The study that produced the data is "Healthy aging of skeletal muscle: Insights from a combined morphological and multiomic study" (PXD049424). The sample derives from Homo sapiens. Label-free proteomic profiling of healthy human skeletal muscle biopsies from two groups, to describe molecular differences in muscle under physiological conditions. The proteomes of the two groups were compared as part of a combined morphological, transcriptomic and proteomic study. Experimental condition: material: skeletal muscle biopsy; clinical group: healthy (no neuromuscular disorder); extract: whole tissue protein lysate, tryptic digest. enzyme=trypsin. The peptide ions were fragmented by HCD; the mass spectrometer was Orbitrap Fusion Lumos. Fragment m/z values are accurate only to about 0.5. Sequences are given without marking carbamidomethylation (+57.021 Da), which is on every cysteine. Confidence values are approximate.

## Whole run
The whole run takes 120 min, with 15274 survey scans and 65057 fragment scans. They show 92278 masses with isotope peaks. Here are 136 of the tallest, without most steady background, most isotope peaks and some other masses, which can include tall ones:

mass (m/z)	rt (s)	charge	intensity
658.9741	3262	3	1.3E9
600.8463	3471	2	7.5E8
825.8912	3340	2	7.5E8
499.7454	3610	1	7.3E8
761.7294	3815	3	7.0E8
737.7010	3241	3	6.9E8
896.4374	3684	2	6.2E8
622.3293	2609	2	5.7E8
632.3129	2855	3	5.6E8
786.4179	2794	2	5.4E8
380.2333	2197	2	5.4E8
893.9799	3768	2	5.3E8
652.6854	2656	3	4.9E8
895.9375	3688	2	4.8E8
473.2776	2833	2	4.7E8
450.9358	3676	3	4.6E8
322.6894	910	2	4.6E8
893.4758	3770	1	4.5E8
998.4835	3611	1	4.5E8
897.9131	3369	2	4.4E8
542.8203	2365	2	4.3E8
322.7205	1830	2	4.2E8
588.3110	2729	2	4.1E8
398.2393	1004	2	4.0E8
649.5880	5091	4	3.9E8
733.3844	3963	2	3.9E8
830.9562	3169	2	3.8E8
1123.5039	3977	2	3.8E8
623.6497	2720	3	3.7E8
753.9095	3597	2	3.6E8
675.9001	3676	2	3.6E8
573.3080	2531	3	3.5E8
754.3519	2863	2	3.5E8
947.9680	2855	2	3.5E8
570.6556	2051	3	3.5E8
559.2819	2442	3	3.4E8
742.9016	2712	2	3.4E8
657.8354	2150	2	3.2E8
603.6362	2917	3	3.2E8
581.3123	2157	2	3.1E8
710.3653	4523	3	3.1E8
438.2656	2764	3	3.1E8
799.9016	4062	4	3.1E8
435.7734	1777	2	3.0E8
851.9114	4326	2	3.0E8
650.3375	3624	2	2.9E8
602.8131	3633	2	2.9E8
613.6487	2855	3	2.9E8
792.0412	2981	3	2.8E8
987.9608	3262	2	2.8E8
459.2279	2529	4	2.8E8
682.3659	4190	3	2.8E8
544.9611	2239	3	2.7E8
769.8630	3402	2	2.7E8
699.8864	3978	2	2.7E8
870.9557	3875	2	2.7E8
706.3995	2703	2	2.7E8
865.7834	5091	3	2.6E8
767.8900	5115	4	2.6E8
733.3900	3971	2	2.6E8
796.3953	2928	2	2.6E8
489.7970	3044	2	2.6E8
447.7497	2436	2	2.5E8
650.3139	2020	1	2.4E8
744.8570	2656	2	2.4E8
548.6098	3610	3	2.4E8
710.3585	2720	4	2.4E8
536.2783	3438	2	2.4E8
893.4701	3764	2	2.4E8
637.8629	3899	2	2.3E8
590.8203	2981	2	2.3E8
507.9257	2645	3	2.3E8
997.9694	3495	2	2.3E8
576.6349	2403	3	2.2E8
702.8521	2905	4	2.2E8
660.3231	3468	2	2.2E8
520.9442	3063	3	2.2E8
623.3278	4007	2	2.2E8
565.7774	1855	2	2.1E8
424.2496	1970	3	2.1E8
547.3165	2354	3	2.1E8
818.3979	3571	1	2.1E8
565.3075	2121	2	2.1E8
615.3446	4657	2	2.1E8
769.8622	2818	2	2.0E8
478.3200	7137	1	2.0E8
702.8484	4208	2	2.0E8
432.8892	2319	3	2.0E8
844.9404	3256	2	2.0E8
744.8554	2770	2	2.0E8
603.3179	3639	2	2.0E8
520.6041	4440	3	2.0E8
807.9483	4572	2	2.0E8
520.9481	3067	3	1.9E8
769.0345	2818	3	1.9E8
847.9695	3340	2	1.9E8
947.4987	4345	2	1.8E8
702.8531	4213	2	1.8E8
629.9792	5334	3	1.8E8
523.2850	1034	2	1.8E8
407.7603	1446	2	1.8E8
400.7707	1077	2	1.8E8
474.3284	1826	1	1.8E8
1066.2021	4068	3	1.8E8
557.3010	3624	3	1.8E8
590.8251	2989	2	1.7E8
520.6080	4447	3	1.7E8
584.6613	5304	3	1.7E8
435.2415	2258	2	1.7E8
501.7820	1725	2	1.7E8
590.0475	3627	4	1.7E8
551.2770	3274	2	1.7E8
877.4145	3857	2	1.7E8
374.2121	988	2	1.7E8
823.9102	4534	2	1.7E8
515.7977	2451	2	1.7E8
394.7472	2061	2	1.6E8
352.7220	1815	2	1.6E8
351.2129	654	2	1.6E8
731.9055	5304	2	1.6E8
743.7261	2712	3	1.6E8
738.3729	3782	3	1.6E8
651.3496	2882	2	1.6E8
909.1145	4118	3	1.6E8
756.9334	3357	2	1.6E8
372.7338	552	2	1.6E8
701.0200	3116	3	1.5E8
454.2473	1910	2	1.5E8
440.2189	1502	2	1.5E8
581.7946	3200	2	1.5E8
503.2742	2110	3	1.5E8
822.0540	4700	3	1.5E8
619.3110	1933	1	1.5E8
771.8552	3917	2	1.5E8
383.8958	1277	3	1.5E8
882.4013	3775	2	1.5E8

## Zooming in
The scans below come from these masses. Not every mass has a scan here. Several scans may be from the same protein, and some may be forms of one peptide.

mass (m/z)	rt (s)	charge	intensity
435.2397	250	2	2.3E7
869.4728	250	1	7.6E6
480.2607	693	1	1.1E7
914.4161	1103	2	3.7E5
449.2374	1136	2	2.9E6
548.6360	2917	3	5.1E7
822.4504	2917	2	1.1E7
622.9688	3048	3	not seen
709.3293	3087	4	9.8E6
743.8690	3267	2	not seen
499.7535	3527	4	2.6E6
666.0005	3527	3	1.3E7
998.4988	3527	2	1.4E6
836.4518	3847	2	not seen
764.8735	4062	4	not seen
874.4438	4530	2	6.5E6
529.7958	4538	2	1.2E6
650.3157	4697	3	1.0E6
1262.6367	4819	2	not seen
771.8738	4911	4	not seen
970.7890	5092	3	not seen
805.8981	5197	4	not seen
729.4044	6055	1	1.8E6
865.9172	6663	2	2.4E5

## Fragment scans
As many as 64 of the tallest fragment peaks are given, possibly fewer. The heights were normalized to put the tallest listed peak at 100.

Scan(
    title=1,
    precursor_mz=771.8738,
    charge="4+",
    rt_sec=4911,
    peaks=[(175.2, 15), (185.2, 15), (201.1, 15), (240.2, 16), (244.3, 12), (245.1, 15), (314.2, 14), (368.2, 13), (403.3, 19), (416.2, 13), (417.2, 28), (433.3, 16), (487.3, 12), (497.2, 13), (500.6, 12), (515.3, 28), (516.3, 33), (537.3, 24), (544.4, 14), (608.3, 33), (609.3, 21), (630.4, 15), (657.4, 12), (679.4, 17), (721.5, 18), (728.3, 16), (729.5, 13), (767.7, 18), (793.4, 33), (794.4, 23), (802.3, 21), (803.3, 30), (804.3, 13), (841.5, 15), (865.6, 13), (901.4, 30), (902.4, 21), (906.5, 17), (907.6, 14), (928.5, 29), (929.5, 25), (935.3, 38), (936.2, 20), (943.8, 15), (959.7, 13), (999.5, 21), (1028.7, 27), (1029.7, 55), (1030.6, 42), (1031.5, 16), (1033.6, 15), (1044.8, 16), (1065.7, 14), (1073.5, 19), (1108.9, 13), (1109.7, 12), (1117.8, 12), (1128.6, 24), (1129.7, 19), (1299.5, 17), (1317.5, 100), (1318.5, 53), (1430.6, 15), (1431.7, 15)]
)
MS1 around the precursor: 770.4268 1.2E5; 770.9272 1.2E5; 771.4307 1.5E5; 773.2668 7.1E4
Ions assigned: -
Ranked matches: no confident match

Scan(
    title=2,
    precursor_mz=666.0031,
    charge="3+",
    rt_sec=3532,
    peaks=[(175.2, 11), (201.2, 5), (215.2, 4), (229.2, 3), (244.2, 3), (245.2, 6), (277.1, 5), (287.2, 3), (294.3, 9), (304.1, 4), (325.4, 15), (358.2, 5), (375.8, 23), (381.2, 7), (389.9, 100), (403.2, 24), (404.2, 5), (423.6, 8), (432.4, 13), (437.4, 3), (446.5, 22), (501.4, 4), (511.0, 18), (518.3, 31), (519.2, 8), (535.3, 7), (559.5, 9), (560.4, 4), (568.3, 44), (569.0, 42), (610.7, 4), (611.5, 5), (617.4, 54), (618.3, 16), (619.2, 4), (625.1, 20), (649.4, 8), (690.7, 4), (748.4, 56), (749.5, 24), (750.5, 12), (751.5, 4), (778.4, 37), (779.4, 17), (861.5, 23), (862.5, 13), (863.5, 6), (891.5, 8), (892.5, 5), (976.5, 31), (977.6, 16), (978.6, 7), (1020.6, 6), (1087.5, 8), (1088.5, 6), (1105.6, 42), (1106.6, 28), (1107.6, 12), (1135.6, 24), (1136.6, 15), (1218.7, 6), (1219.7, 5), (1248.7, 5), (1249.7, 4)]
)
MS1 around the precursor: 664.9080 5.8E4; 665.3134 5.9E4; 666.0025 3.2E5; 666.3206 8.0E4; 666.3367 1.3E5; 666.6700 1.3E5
Ions assigned:
mz,ion
175.2,y1 +R
304.1,y2 +E
403.2,y3 +V
518.3,y4 +D
617.4,y5 +V
748.4,y6 +M
861.5,y7 +L
976.5,y8 +D
1105.6,y9 +E
1218.7,y10 +I
294.3,b2 +HR
535.3,b4 +LQ
649.4,b5 +N
325.4,b5++
778.4,b6 +E
389.9,b6++
891.5,b7 +I
446.5,b7++
1020.6,b8 +E
511.0,b8++
1135.6,b9 +D
568.3,b9++
1248.7,b10 +L
625.1,b10++
287.2,y2-NH3
1087.5,y9-H2O
277.1,b2-NH3
404.2,y3 iso1
519.2,y4 iso1
618.3,y5 iso1
749.5,y6 iso1
779.4,b6 iso1
862.5,y7 iso1
892.5,b7 iso1
977.6,y8 iso1
1106.6,y9 iso1
1136.6,b9 iso1
1219.7,y10 iso1
1249.7,b10 iso1
Ranked matches:
1) HRLQNEIEDLMVDVER (99%)
Protein: Myosin-7 (MYH7, P12883) (or a close relative)

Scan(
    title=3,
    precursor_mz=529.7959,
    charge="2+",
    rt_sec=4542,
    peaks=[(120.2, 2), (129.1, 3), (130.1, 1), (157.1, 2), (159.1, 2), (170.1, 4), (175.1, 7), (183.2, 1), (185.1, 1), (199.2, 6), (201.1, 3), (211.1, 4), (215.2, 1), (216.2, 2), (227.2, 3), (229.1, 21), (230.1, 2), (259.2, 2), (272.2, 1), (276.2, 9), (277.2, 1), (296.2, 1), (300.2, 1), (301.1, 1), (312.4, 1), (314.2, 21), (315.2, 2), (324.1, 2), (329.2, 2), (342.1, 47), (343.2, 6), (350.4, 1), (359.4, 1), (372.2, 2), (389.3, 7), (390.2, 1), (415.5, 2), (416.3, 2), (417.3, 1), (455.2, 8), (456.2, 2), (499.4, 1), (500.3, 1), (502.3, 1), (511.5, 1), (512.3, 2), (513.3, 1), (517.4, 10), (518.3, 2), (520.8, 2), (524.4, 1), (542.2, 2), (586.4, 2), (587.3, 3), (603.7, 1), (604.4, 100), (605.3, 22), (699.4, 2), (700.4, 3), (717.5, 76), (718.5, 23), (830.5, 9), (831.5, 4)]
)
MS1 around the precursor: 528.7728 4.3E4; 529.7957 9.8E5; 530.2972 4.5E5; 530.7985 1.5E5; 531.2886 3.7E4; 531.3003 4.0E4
Ions assigned:
mz,ion
175.1,y1 +R
276.2,y2 +T
389.3,y3 +L
517.4,y4 +Q
604.4,y5 +S
717.5,y6 +I
830.5,y7 +L
229.1,b2 +[Formyl]-EA
342.1,b3 +L
455.2,b4 +I
372.2,y3-NH3
587.3,y5-NH3
699.4,y6-H2O
700.4,y6-NH3
211.1,b2-H2O
201.1,a2
314.2,a3
520.8,prec-H2O++
390.2,y3 iso1
456.2,b4 iso1
518.3,y4 iso1
605.3,y5 iso1
718.5,y6 iso1
831.5,y7 iso1
Ranked matches:
1) [Formyl]-EALISQLTR (85%)
Protein: Myosin-7 (MYH7, P12883) (or a close relative)

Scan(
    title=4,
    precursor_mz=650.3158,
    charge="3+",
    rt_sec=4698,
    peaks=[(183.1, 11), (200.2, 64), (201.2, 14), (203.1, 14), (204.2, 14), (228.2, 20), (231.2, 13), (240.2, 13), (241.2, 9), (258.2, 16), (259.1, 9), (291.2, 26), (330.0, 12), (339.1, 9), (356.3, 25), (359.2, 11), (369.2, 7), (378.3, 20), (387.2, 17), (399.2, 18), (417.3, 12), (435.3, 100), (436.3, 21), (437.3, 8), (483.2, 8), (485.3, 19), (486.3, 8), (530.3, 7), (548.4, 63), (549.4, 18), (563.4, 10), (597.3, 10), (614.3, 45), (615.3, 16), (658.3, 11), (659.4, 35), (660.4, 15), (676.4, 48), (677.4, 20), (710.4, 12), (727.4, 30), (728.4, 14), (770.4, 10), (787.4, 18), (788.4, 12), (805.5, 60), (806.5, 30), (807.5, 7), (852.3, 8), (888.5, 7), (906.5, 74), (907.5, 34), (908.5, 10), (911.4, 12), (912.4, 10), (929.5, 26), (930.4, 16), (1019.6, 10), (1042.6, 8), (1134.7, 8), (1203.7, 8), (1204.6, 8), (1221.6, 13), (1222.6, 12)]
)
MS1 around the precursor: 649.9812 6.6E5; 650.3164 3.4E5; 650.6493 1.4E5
Ions assigned:
mz,ion
204.2,y2 +GK
291.2,y3 +S
378.3,y4 +S
435.3,y5 +G
548.4,y6 +L
676.4,y7 +Q
805.5,y8 +E
906.5,y9 +T
1019.6,y10 +L
1134.7,y11 +D
1221.6,y12 +S
228.2,b2 +NL
356.3,b3 +Q
485.3,b4 +E
614.3,b5 +E
727.4,b6 +I
929.5,b8 +SD
1042.6,b9 +L
417.3,y5-H2O
530.3,y6-H2O
787.4,y8-H2O
888.5,y9-H2O
1203.7,y12-H2O
1204.6,y12-NH3
597.3,b5-NH3
710.4,b6-NH3
911.4,b8-H2O
563.4,b10-H2O++
200.2,a2
436.3,y5 iso1
486.3,b4 iso1
549.4,y6 iso1
615.3,b5 iso1
677.4,y7 iso1
728.4,b6 iso1
806.5,y8 iso1
907.5,y9 iso1
930.4,b8 iso1
1222.6,y12 iso1
Ranked matches:
1) NLQEEISDLTEQLGSSGK picked at isotope +1 (55%)
2) NLQ[Deamidated]EEISDLTEQLGSSGK (15%)
3) N[Deamidated]LQEEISDLTEQLGSSGK (10%)
Protein: Myosin-7 (MYH7, P12883)

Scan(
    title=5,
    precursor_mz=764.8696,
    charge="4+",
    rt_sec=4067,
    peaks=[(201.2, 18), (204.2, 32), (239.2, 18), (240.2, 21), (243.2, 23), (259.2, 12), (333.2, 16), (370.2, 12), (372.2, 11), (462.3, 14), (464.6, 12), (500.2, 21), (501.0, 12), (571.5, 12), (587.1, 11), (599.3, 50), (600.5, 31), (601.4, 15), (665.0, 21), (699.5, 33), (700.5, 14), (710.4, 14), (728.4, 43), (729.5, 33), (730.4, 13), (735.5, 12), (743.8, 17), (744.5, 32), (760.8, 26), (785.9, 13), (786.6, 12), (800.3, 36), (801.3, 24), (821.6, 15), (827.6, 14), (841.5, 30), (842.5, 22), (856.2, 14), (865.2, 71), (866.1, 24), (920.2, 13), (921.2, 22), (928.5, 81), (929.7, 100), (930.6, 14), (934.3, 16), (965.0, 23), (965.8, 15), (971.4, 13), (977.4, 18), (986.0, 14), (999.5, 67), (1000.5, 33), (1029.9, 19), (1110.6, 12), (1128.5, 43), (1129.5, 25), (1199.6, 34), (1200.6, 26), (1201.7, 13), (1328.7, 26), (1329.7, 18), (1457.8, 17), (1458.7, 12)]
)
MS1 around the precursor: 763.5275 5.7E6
Ions assigned:
mz,ion
204.2,y2 +GK
333.2,y3 +E
462.3,y4 +E
599.3,y5 +H
728.4,y6 +E
841.5,y7 +L
928.5,y8 +S
999.5,y9 +A
500.2,y9++
1128.5,y10 +E
1199.6,y11 +A
1328.7,y12 +E
1457.8,y13 +E
785.9,y14++ +L
821.6,y15++ +A
986.0,y18++ +LQS
934.3,y25+++
370.2,b3 +KQL
699.5,b6 +EAE
827.6,b7 +K
800.3,b14++
929.7,b16++ +EE
965.0,b17++ +A
1029.9,b18++ +E
1110.6,y10-H2O
239.2,b2-H2O
240.2,b2-NH3
665.0,b11++ or y12++
710.4,y6-H2O or b19+++
856.2,b15-H2O++ or y16-H2O++
865.2,b15++ or y16++
760.8,prec-H2O++++
700.5,b6 iso1
1000.5,y9 iso1
1129.5,y10 iso1
1329.7,y12 iso1
1458.7,y13 iso1
Ranked matches:
1) KQLEAEKMELQSALEEAEASLEHEEGK (90%)
Protein: Myosin-7 (MYH7, P12883)

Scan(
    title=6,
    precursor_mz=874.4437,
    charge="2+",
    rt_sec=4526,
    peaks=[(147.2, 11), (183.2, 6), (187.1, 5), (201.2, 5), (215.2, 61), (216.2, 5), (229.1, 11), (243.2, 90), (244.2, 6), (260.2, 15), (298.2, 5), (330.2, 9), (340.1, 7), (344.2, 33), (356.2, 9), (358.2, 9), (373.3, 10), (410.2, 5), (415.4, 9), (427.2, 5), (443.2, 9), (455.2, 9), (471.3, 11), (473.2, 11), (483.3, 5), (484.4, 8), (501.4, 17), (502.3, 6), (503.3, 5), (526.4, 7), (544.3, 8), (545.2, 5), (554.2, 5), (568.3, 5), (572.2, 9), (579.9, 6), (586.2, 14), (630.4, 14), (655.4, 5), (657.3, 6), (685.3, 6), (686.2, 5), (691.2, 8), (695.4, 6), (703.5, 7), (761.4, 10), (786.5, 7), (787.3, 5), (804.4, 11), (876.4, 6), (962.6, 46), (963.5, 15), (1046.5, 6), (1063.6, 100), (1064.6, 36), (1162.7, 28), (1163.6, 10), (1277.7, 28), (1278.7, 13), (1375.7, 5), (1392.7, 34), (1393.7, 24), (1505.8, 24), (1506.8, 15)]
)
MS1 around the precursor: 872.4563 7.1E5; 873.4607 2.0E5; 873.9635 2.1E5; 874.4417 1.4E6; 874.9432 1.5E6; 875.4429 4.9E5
Ions assigned:
mz,ion
147.2,y1 +K
260.2,y2 +I
373.3,y3 +I
501.4,y4 +Q
630.4,y5 +E
761.4,y6 +M
962.6,y8 +SN
1063.6,y9 +T
1162.7,y10 +V
1277.7,y11 +D
1392.7,y12 +D
1505.8,y13 +L
243.2,b2 +LE
356.2,b3 +L
471.3,b4 +D
586.2,b5 +D
685.3,b6 +V
786.5,b7 +T
483.3,y4-H2O
484.4,y4-NH3
1046.5,y9-NH3
568.3,b5-H2O
215.2,a2
443.2,a4
657.3,a6
502.3,y4 iso1
963.5,y8 iso1
1064.6,y9 iso1
1163.6,y10 iso1
1278.7,y11 iso1
1393.7,y12 iso1
1506.8,y13 iso1
Ranked matches:
1) LELDDVTSNMEQIIK (99%)
Protein: Myosin-7 (MYH7, P12883) (or a close relative)

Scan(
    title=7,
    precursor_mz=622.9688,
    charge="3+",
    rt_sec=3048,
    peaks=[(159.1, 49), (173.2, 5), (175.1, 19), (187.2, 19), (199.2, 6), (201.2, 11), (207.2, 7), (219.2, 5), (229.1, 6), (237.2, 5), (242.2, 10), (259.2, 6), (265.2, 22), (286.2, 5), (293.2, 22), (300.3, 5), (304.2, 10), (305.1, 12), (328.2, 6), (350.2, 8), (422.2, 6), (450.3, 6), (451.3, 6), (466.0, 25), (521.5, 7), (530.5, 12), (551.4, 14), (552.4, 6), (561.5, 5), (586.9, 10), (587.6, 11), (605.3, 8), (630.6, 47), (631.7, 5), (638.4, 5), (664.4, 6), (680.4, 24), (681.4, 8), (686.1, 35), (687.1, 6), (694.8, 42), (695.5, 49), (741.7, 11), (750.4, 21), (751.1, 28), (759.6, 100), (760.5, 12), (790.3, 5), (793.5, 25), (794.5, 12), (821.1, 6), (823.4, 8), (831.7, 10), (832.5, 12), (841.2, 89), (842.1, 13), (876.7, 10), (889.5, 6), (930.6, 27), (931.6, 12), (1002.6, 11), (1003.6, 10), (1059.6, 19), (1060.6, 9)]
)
Ions assigned:
mz,ion
175.1,y1 +R
450.3,y3 +FK
551.4,y4 +T
680.4,y5 +E
793.5,y6 +L
930.6,y7 +H
466.0,y7++
1059.6,y8 +E
530.5,y8++
586.9,y9++ +L
630.6,y10++ +S
694.8,y11++ +E
759.6,y12++ +E
841.2,y13++ +Y
876.7,y14++ +A
187.2,b2 +N[Deamidated]A
350.2,b3 +Y
286.2,y2-NH3
521.5,y8-H2O++
686.1,y11-H2O++
750.4,y12-H2O++
790.3,b7-H2O
159.1,a2
451.3,a4
552.4,y4 iso1
681.4,y5 iso1
794.5,y6 iso1
931.6,y7 iso1
1060.6,y8 iso1
Ranked matches:
1) N[Deamidated]AYEESLEHLETFKR (90%)
Protein: Myosin-7 (MYH7, P12883) (or a close relative)

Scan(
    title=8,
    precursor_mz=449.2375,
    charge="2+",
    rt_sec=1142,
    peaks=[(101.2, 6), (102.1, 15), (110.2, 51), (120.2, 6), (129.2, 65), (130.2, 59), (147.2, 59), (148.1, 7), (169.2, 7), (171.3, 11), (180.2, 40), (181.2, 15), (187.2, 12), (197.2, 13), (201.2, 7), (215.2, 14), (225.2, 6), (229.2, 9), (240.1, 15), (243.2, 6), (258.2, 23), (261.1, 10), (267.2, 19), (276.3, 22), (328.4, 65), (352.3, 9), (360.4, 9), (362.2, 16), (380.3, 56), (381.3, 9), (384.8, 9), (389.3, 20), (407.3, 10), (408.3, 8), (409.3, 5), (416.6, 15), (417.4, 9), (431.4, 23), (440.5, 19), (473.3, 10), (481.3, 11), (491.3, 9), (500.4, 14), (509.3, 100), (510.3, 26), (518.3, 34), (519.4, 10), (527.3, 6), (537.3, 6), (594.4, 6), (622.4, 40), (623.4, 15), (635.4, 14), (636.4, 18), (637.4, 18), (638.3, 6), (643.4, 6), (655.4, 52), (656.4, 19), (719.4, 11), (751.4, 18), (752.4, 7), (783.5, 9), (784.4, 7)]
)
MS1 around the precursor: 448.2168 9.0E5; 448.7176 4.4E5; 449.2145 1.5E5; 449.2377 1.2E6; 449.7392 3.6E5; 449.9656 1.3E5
Ions assigned:
mz,ion
147.2,y1 +K
276.3,y2 +E
389.3,y3 +L
518.3,y4 +E
655.4,y5 +H
328.4,y5++
384.8,y6++ +I
243.2,b2 +[Formyl]-TI
380.3,b3 +H
509.3,b4 +E
622.4,b5 +L
751.4,b6 +E
129.2,y1-H2O
258.2,y2-H2O
500.4,y4-H2O
225.2,b2-H2O
362.2,b3-H2O
491.3,b4-H2O
102.1,a1
215.2,a2
352.3,a3
481.3,a4
594.4,a5
440.5,prec-H2O++
110.2,imm(H)
381.3,b3 iso1
510.3,b4 iso1
519.4,y4 iso1
623.4,b5 iso1
656.4,y5 iso1
752.4,b6 iso1
Ranked matches:
1) [Formyl]-TIHELEK (70%)
Protein: Myosin-7 (MYH7, P12883) (or a close relative), if the peptide is right

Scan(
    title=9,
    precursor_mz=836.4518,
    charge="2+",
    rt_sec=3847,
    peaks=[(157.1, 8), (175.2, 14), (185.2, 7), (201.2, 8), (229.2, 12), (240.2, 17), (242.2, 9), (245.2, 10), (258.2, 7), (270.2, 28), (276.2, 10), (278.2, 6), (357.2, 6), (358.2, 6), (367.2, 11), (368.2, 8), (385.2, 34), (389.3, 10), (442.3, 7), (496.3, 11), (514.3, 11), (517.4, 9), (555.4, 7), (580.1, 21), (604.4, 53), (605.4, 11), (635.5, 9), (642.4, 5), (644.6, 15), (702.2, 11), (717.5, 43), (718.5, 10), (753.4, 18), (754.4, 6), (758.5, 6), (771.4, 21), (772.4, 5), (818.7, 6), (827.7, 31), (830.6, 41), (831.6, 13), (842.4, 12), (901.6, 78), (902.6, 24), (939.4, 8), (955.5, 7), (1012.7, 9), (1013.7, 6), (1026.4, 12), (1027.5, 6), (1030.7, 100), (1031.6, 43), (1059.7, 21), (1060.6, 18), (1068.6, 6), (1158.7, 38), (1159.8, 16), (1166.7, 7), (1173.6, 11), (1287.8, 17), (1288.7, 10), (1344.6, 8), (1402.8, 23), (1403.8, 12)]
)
Relative to scan 3, this peptide measures about 613.31 Da heavier. Recurring here: that scan's y1, y2, y3, y4, y5, y6 and y7. Shifted by that mass: that scan's b2 to 842.4 (b7 here), b3 to 955.5 (b8 here), b4 to 1068.6 (b9 here).
Ions assigned:
mz,ion
175.2,y1 +R
276.2,y2 +T
389.3,y3 +L
517.4,y4 +Q
604.4,y5 +S
717.5,y6 +I
830.6,y7 +L
901.6,y8 +A
1030.7,y9 +E
1158.7,y10 +K
580.1,y10++
1287.8,y11 +E
644.6,y11++
1402.8,y12 +D
702.2,y12++
758.5,y13++ +L
157.1,b1 +[Formyl]-Q
270.2,b2 +L
385.2,b3 +D
514.3,b4 +E
642.4,b5 +K
771.4,b6 +E
842.4,b7 +A
955.5,b8 +L
1068.6,b9 +I
258.2,y2-H2O
442.3,y8-H2O++
1012.7,y9-H2O
635.5,y11-H2O++
367.2,b3-H2O
496.3,b4-H2O
753.4,b6-H2O
242.2,a2
357.2,a3
827.7,prec-H2O++
605.4,y5 iso1
718.5,y6 iso1
772.4,b6 iso1
831.6,y7 iso1
902.6,y8 iso1
1031.6,y9 iso1
1159.8,y10 iso1
1288.7,y11 iso1
1403.8,y12 iso1
Ranked matches:
1) [Formyl]-QLDEKEALISQLTR (85%)
Protein: Myosin-7 (MYH7, P12883)

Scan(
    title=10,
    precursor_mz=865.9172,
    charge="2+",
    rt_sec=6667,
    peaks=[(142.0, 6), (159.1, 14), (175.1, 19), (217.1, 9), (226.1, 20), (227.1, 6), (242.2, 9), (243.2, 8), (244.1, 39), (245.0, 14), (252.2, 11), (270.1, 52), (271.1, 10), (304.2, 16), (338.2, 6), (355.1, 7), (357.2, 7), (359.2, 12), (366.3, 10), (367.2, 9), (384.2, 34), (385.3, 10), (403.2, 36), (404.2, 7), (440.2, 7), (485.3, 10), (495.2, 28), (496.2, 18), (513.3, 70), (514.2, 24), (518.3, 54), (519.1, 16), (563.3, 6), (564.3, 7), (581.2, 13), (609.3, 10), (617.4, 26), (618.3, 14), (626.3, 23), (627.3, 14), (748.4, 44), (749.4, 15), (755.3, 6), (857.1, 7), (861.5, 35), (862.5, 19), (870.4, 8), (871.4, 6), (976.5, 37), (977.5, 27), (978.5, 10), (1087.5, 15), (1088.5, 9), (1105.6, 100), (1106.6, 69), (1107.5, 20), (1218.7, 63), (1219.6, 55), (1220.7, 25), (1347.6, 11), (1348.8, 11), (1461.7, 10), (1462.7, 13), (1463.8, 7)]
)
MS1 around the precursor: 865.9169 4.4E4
Relative to scan 2, this peptide measures about 265.17 Da lighter. The peaks in common include that scan's y3, y4, y5, y6, y7, y8, y9 and y10. Shifted by that mass: that scan's b4 to 270.1 (b2 here), b5 to 384.2 (b3 here), b6 to 513.3 (b4 here), b7 to 626.3 (b5 here), b8 to 755.3 (b6 here).
Ions assigned:
mz,ion
175.1,y1 +R
304.2,y2 +E
403.2,y3 +V
518.3,y4 +D
617.4,y5 +V
748.4,y6 +M
861.5,y7 +L
976.5,y8 +D
1105.6,y9 +E
1218.7,y10 +I
1347.6,y11 +E
1461.7,y12 +N
142.0,b1 +[Formyl]-L
270.1,b2 +Q
384.2,b3 +N
513.3,b4 +E
626.3,b5 +I
755.3,b6 +E
870.4,b7 +D
1087.5,y9-H2O
252.2,b2-H2O
366.3,b3-H2O
495.2,b4-H2O
609.3,b5-NH3
242.2,a2
485.3,a4
857.1,prec-H2O++
404.2,y3 iso1
514.2,b4 iso1
519.1,y4 iso1
618.3,y5 iso1
749.4,y6 iso1
862.5,y7 iso1
977.5,y8 iso1
1106.6,y9 iso1
1219.6,y10 iso1
Ranked matches:
1) [Formyl]-LQNEIEDLMVDVER (80%)
Protein: Myosin-7 (MYH7, P12883) (or a close relative), if the peptide is right

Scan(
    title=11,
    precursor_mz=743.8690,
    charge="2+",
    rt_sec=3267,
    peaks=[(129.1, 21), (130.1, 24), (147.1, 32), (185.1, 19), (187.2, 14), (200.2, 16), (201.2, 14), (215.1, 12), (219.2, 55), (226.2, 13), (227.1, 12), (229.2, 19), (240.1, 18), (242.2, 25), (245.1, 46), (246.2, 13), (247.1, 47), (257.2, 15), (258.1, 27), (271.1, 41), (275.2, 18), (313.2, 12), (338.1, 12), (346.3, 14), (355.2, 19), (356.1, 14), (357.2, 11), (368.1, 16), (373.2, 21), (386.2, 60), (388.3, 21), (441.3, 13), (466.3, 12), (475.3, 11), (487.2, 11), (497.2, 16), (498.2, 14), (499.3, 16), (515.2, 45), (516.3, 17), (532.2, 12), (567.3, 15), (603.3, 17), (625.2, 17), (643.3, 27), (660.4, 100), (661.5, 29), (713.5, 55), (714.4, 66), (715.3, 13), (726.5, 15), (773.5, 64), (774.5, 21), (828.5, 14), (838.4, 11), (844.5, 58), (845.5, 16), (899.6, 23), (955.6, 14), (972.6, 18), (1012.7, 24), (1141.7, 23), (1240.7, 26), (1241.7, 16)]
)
Ions assigned:
mz,ion
147.1,y1 +K
275.2,y2 +Q
388.3,y3 +L
516.3,y4 +Q
603.3,y5 +S
660.4,y6 +G
773.5,y7 +L
844.5,y8 +A
972.6,y9 +Q
271.1,b2 +[Formyl]-IE
386.2,b3 +D
515.2,b4 +E
643.3,b5 +Q
714.4,b6 +A
129.1,y1-H2O
130.1,y1-NH3
257.2,y2-H2O
258.1,y2-NH3
499.3,y4-NH3
955.6,y9-NH3
368.1,b3-H2O
497.2,b4-H2O
625.2,b5-H2O
487.2,a4
661.5,y6 iso1
715.3,b6 iso1
774.5,y7 iso1
845.5,y8 iso1
Ranked matches:
1) [Formyl]-IEDEQALGSQLQK (90%)
Protein: Myosin-7 (MYH7, P12883)

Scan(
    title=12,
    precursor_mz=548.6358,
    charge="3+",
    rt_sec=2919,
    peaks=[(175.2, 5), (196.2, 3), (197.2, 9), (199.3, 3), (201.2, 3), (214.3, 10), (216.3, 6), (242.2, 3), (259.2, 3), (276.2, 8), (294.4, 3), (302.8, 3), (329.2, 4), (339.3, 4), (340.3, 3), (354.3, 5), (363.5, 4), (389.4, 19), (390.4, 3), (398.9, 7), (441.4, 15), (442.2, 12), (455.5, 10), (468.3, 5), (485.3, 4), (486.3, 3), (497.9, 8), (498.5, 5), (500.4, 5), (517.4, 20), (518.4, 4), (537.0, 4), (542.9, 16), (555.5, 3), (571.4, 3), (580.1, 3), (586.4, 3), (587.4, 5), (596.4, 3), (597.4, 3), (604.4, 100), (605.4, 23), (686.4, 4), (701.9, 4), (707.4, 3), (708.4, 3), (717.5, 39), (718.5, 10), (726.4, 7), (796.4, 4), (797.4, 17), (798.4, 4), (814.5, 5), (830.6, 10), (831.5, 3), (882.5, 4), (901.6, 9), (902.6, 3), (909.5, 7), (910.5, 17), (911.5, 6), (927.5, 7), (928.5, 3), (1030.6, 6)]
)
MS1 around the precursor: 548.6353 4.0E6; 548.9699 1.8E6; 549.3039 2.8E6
Relative to scan 9, the neutral mass is about 28.00 Da lighter. Recurring here: that scan's y3, y4, y5, y6, y7, y8, y9 and y12++. Moved by the same mass: that scan's b2 to 242.2, b7 to 814.5, b8 to 927.5.
Ions assigned:
mz,ion
175.2,y1 +R
276.2,y2 +T
389.4,y3 +L
517.4,y4 +Q
604.4,y5 +S
717.5,y6 +I
830.6,y7 +L
901.6,y8 +A
1030.6,y9 +E
701.9,y12++ +DEK
242.2,b2 +QL
814.5,b7
927.5,b8 +L
587.4,y5-NH3
596.4,b5-H2O
796.4,b7-H2O
797.4,b7-NH3
909.5,b8-H2O
910.5,b8-NH3
455.5,b8-H2O++
214.3,a2
329.2,a3
542.9,prec-H2O+++
390.4,y3 iso1
518.4,y4 iso1
605.4,y5 iso1
718.5,y6 iso1
798.4,b7-NH3 iso1
831.5,y7 iso1
902.6,y8 iso1
911.5,b8-NH3 iso1
928.5,b8 iso1
Ranked matches:
1) QLDEKEALISQLTR (99%)
Protein: Myosin-7 (MYH7, P12883)

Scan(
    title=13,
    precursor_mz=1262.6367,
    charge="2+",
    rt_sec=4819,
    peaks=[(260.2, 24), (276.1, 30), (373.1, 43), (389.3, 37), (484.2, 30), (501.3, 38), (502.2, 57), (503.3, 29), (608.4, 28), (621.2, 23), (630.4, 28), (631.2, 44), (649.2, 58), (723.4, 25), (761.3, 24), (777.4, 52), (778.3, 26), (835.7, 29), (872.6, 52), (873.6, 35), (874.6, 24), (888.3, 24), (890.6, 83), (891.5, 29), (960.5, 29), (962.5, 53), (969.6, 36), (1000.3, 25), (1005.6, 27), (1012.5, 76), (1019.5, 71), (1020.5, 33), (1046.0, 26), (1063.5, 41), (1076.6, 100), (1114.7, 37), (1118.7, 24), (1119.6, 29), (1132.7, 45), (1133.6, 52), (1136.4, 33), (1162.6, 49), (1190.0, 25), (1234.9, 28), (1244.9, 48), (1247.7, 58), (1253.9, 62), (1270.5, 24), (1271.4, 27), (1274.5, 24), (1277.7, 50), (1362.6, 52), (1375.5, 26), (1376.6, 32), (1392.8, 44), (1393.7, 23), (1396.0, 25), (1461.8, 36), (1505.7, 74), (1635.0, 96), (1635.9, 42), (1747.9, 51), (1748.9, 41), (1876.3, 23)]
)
Ions assigned:
mz,ion
260.2,y2 +IK
501.3,y4 +QI
630.4,y5 +E
761.3,y6 +M
962.5,y8 +SN
1063.5,y9 +T
1162.6,y10 +V
1277.7,y11 +D
1392.8,y12 +D
1505.7,y13 +L
1635.0,y14 +E
1747.9,y15 +L
1876.3,y16 +K
502.2,b4
649.2,b5 +F
777.4,b6 +K
890.6,b7 +L
1019.5,b8 +E
1132.7,b9 +L
1247.7,b10 +D
1362.6,b11 +D
1461.8,b12 +V
484.2,b4-H2O
631.2,b5-H2O
872.6,b7-H2O
621.2,a5
373.1,b3 or y3
1012.5,b17++ or y17++
1076.6,y18++ or b18++
1253.9,prec-H2O++
778.3,b6 iso1
873.6,b7-H2O iso1
891.5,b7 iso1
1020.5,b8 iso1
1393.7,y12 iso1
1635.9,y14 iso1
1748.9,y15 iso1
Ranked matches:
1) [Formyl]-EKSEFKLELDDVTSNMEQIIK (40%)
2) EK[Formyl]SEFKLELDDVTSNMEQIIK (30%)
3) EKS[Formyl]EFKLELDDVTSNMEQIIK (10%)
Positional isomers that this scan does not fully resolve.
Protein: Myosin-7 (MYH7, P12883) (or a close relative), if the peptide is right

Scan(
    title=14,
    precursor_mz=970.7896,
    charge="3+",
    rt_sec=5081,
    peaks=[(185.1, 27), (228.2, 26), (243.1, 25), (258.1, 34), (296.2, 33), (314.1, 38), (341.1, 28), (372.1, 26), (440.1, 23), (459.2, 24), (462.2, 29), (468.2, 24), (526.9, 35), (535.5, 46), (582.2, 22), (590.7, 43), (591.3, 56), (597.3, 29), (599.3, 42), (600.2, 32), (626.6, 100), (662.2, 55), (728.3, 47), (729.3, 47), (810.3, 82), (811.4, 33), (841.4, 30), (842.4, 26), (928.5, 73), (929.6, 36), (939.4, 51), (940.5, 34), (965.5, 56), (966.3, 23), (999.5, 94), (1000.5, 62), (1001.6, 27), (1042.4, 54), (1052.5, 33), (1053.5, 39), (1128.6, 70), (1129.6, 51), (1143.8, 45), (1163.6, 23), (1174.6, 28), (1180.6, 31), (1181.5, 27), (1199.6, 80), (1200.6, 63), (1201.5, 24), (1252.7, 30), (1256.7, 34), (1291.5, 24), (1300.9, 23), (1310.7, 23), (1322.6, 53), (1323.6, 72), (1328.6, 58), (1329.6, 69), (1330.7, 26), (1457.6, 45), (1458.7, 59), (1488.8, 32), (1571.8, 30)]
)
Ions assigned:
mz,ion
462.2,y4
599.3,y5 +H
728.3,y6 +E
841.4,y7 +L
928.5,y8 +S
999.5,y9 +A
1128.6,y10 +E
1199.6,y11 +A
1328.6,y12 +E
1457.6,y13 +E
582.2,y5-NH3
1310.7,y12-H2O
929.6,y8 iso1
1000.5,y9 iso1
1129.6,y10 iso1
Ranked matches:
1) QLEAEKMELQS[Dehydrated]ALEEAEASLEHEEGK (10%)
2) QLE[Dehydrated]AEKMELQSALEEAEASLEHEEGK (10%)
3) QLEAE[Dehydrated]KMELQSALEEAEASLEHEEGK (10%)
4) QLEAEKME[Dehydrated]LQSALEEAEASLEHEEGK (5%)
Positional isomers that this scan does not fully resolve.
Protein: Myosin-7 (MYH7, P12883), if the peptide is right

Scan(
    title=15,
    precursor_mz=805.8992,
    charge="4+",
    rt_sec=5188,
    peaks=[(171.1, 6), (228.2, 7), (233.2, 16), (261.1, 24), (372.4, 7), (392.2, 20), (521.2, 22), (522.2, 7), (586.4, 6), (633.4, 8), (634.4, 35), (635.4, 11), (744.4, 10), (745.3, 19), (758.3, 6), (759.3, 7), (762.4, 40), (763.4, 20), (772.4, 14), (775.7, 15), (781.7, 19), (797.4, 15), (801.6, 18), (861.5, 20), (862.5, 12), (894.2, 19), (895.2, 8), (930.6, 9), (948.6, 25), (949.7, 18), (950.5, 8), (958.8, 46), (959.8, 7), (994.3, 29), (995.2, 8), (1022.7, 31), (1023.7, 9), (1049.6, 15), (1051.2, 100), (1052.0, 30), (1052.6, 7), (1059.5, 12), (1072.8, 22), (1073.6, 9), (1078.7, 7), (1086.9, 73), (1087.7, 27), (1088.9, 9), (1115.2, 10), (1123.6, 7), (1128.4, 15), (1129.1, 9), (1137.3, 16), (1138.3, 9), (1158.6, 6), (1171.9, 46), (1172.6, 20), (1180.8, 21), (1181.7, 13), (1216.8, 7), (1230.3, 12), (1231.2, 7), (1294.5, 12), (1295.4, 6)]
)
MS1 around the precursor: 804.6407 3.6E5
Ions assigned:
mz,ion
261.1,y2 +NK
392.2,y3 +M
521.2,y4 +E
634.4,y5 +I
762.4,y6 +Q
861.5,y7 +V
948.6,y8 +S
1049.6,y9 +T
930.6,b8
1059.5,b9 +E
894.2,b15++
958.8,b16++ +E
994.3,b17++ +A
1022.7,b18++ +G
1051.2,b19++ +G
1086.9,b20++ +A
1180.8,b22++ +TS
1230.3,b23++ +V
1294.5,b24++ +Q
744.4,y6-H2O
745.3,y6-NH3
1216.8,y12-H2O
1072.8,y20-H2O++
1171.9,b22-H2O++
1137.3,b21++ or y21-H2O++
522.2,y4 iso1
635.4,y5 iso1
763.4,y6 iso1
862.5,y7 iso1
949.7,y8 iso1
Ranked matches:
1) SDLSRELEEISERLEEAGGATSVQIEMNK (99%)
Protein: Myosin-7 (MYH7, P12883) (or a close relative)

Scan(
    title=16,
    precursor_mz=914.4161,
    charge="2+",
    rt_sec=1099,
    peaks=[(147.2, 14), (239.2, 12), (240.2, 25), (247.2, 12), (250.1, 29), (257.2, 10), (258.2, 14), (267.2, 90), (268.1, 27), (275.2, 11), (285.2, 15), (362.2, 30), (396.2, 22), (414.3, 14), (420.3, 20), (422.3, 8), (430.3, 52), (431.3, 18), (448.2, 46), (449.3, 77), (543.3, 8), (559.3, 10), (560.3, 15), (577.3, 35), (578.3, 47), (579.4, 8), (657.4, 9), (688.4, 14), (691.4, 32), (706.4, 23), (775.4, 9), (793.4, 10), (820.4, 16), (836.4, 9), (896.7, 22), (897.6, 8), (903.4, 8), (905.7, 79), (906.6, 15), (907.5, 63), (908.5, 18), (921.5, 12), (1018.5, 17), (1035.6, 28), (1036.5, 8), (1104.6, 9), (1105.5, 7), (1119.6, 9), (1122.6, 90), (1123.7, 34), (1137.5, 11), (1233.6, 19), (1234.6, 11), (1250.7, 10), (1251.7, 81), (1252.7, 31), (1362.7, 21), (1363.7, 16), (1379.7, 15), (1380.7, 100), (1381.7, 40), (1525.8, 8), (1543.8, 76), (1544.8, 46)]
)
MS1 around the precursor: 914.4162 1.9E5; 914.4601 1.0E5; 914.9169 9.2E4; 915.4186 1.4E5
Ions assigned:
mz,ion
147.2,y1 +K
275.2,y2 +Q
362.2,y3 +S
449.3,y4 +S
578.3,y5 +E
691.4,y6 +L
820.4,y7 +E
907.5,y8 +S
1035.6,y9 +Q
1122.6,y10 +S
1251.7,y11 +E
1380.7,y12 +E
1543.8,y13 +Y
836.4,y14++ +K
285.2,b2 +[Formyl]-QK
448.2,b3 +Y
577.3,b4 +E
706.4,b5 +E
793.4,b6 +S
921.5,b7 +Q
1137.5,b9 +SE
1250.7,b10 +L
1379.7,b11 +E
258.2,y2-NH3
1018.5,y9-NH3
1104.6,y10-H2O
267.2,b2-H2O
430.3,b3-H2O
559.3,b4-H2O
688.4,b5-H2O
775.4,b6-H2O
903.4,b7-H2O
1119.6,b9-H2O
420.3,a3
257.2,a2 or y2-H2O
560.3,b4-NH3 or y5-H2O
1233.6,b10-NH3 or y11-H2O
1362.7,y12-H2O or b11-NH3
1525.8,y13-H2O or a13
905.7,prec-H2O++
579.4,y5 iso1
908.5,y8 iso1
1036.5,y9 iso1
1123.7,y10 iso1
1252.7,y11 iso1
1381.7,y12 iso1
1544.8,y13 iso1
Ranked matches:
1) [Formyl]-QKYEESQSELESSQK (80%)
2) QK[Formyl]YEESQSELESSQK (10%)
Positional isomers that this scan does not fully resolve.
Protein: Myosin-7 (MYH7, P12883) (or a close relative)

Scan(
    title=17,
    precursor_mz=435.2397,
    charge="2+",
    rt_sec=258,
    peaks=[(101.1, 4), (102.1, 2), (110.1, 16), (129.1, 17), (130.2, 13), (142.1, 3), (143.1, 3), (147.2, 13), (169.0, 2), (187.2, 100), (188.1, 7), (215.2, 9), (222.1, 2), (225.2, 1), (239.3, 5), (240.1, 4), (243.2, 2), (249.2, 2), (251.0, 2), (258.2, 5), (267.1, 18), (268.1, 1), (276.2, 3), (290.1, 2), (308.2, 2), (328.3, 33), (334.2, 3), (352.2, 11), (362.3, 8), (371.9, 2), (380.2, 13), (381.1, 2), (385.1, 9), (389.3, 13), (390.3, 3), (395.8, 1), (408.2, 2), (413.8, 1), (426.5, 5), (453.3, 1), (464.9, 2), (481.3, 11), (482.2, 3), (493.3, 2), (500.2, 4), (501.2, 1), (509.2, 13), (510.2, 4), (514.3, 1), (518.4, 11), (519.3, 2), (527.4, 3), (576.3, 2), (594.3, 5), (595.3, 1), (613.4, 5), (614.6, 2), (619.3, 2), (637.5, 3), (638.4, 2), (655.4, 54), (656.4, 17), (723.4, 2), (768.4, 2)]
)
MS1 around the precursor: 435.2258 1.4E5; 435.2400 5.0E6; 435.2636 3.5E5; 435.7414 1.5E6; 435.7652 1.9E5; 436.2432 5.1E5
Ions assigned:
mz,ion
147.2,y1 +K
276.2,y2 +E
389.3,y3 +L
518.4,y4 +E
655.4,y5 +H
328.3,y5++
385.1,y6++ +I
215.2,b2 +TI
352.2,b3 +H
481.3,b4 +E
594.3,b5 +L
362.3,b6++ +E
129.1,y1-H2O
258.2,y2-H2O
500.2,y4-H2O
637.5,y5-H2O
334.2,b3-H2O
187.2,a2
110.1,imm(H)
390.3,y3 iso1
482.2,b4 iso1
501.2,y4-H2O iso1
519.3,y4 iso1
595.3,b5 iso1
656.4,y5 iso1
Ranked matches:
1) TIHELEK (99%)
Protein: Myosin-7 (MYH7, P12883) (or a close relative)

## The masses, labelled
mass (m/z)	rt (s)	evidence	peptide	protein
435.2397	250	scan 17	TIHELEK	MYH7 (or a close relative)
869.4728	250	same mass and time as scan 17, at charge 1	TIHELEK	MYH7 (or a close relative)
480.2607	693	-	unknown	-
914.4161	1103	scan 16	[Formyl]-QKYEESQSELESSQK (site uncertain)	MYH7 (or a close relative)
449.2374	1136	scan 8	[Formyl]-TIHELEK (uncertain)	MYH7 (or a close relative), if the peptide is right
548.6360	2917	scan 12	QLDEKEALISQLTR	MYH7
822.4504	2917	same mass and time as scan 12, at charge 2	QLDEKEALISQLTR	MYH7
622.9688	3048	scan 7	N[Deamidated]AYEESLEHLETFKR	MYH7 (or a close relative)
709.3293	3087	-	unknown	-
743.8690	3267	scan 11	[Formyl]-IEDEQALGSQLQK	MYH7
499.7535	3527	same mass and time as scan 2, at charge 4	HRLQNEIEDLMVDVER	MYH7 (or a close relative)
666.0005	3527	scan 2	HRLQNEIEDLMVDVER	MYH7 (or a close relative)
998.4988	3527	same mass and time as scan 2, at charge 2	HRLQNEIEDLMVDVER	MYH7 (or a close relative)
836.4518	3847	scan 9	[Formyl]-QLDEKEALISQLTR	MYH7
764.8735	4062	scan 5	KQLEAEKMELQSALEEAEASLEHEEGK	MYH7
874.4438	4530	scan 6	LELDDVTSNMEQIIK	MYH7 (or a close relative)
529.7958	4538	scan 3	[Formyl]-EALISQLTR	MYH7 (or a close relative)
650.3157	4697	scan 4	NLQEEISDLTEQLGSSGK picked at isotope +1 (modification uncertain)	MYH7
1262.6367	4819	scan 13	[Formyl]-EKSEFKLELDDVTSNMEQIIK (only a guess)	MYH7 (or a close relative), if the peptide is right
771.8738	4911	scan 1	unknown	-
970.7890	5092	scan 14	QLEAEKMELQS[Dehydrated]ALEEAEASLEHEEGK (only a guess)	MYH7, if the peptide is right
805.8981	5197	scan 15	SDLSRELEEISERLEEAGGATSVQIEMNK	MYH7 (or a close relative)
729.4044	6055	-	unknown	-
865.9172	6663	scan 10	[Formyl]-LQNEIEDLMVDVER (uncertain)	MYH7 (or a close relative), if the peptide is right

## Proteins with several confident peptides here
- Scans 2, 3, 4, 5, 6, 7, 9, 11, 12, 15, 16 and 17: 11 peptides of Myosin-7 (MYH7, P12883). These scans cover residues 1094-1106, 1137-1165, 1226-1240, 1290-1303, 1419-1434, 1458-1472, 1486-1500, 1504-1528 and 1531-1557 of its 1935 residues. 7 of the peptides could also come from a close relative. Scans 8, 10, 13 and 14 may belong here too.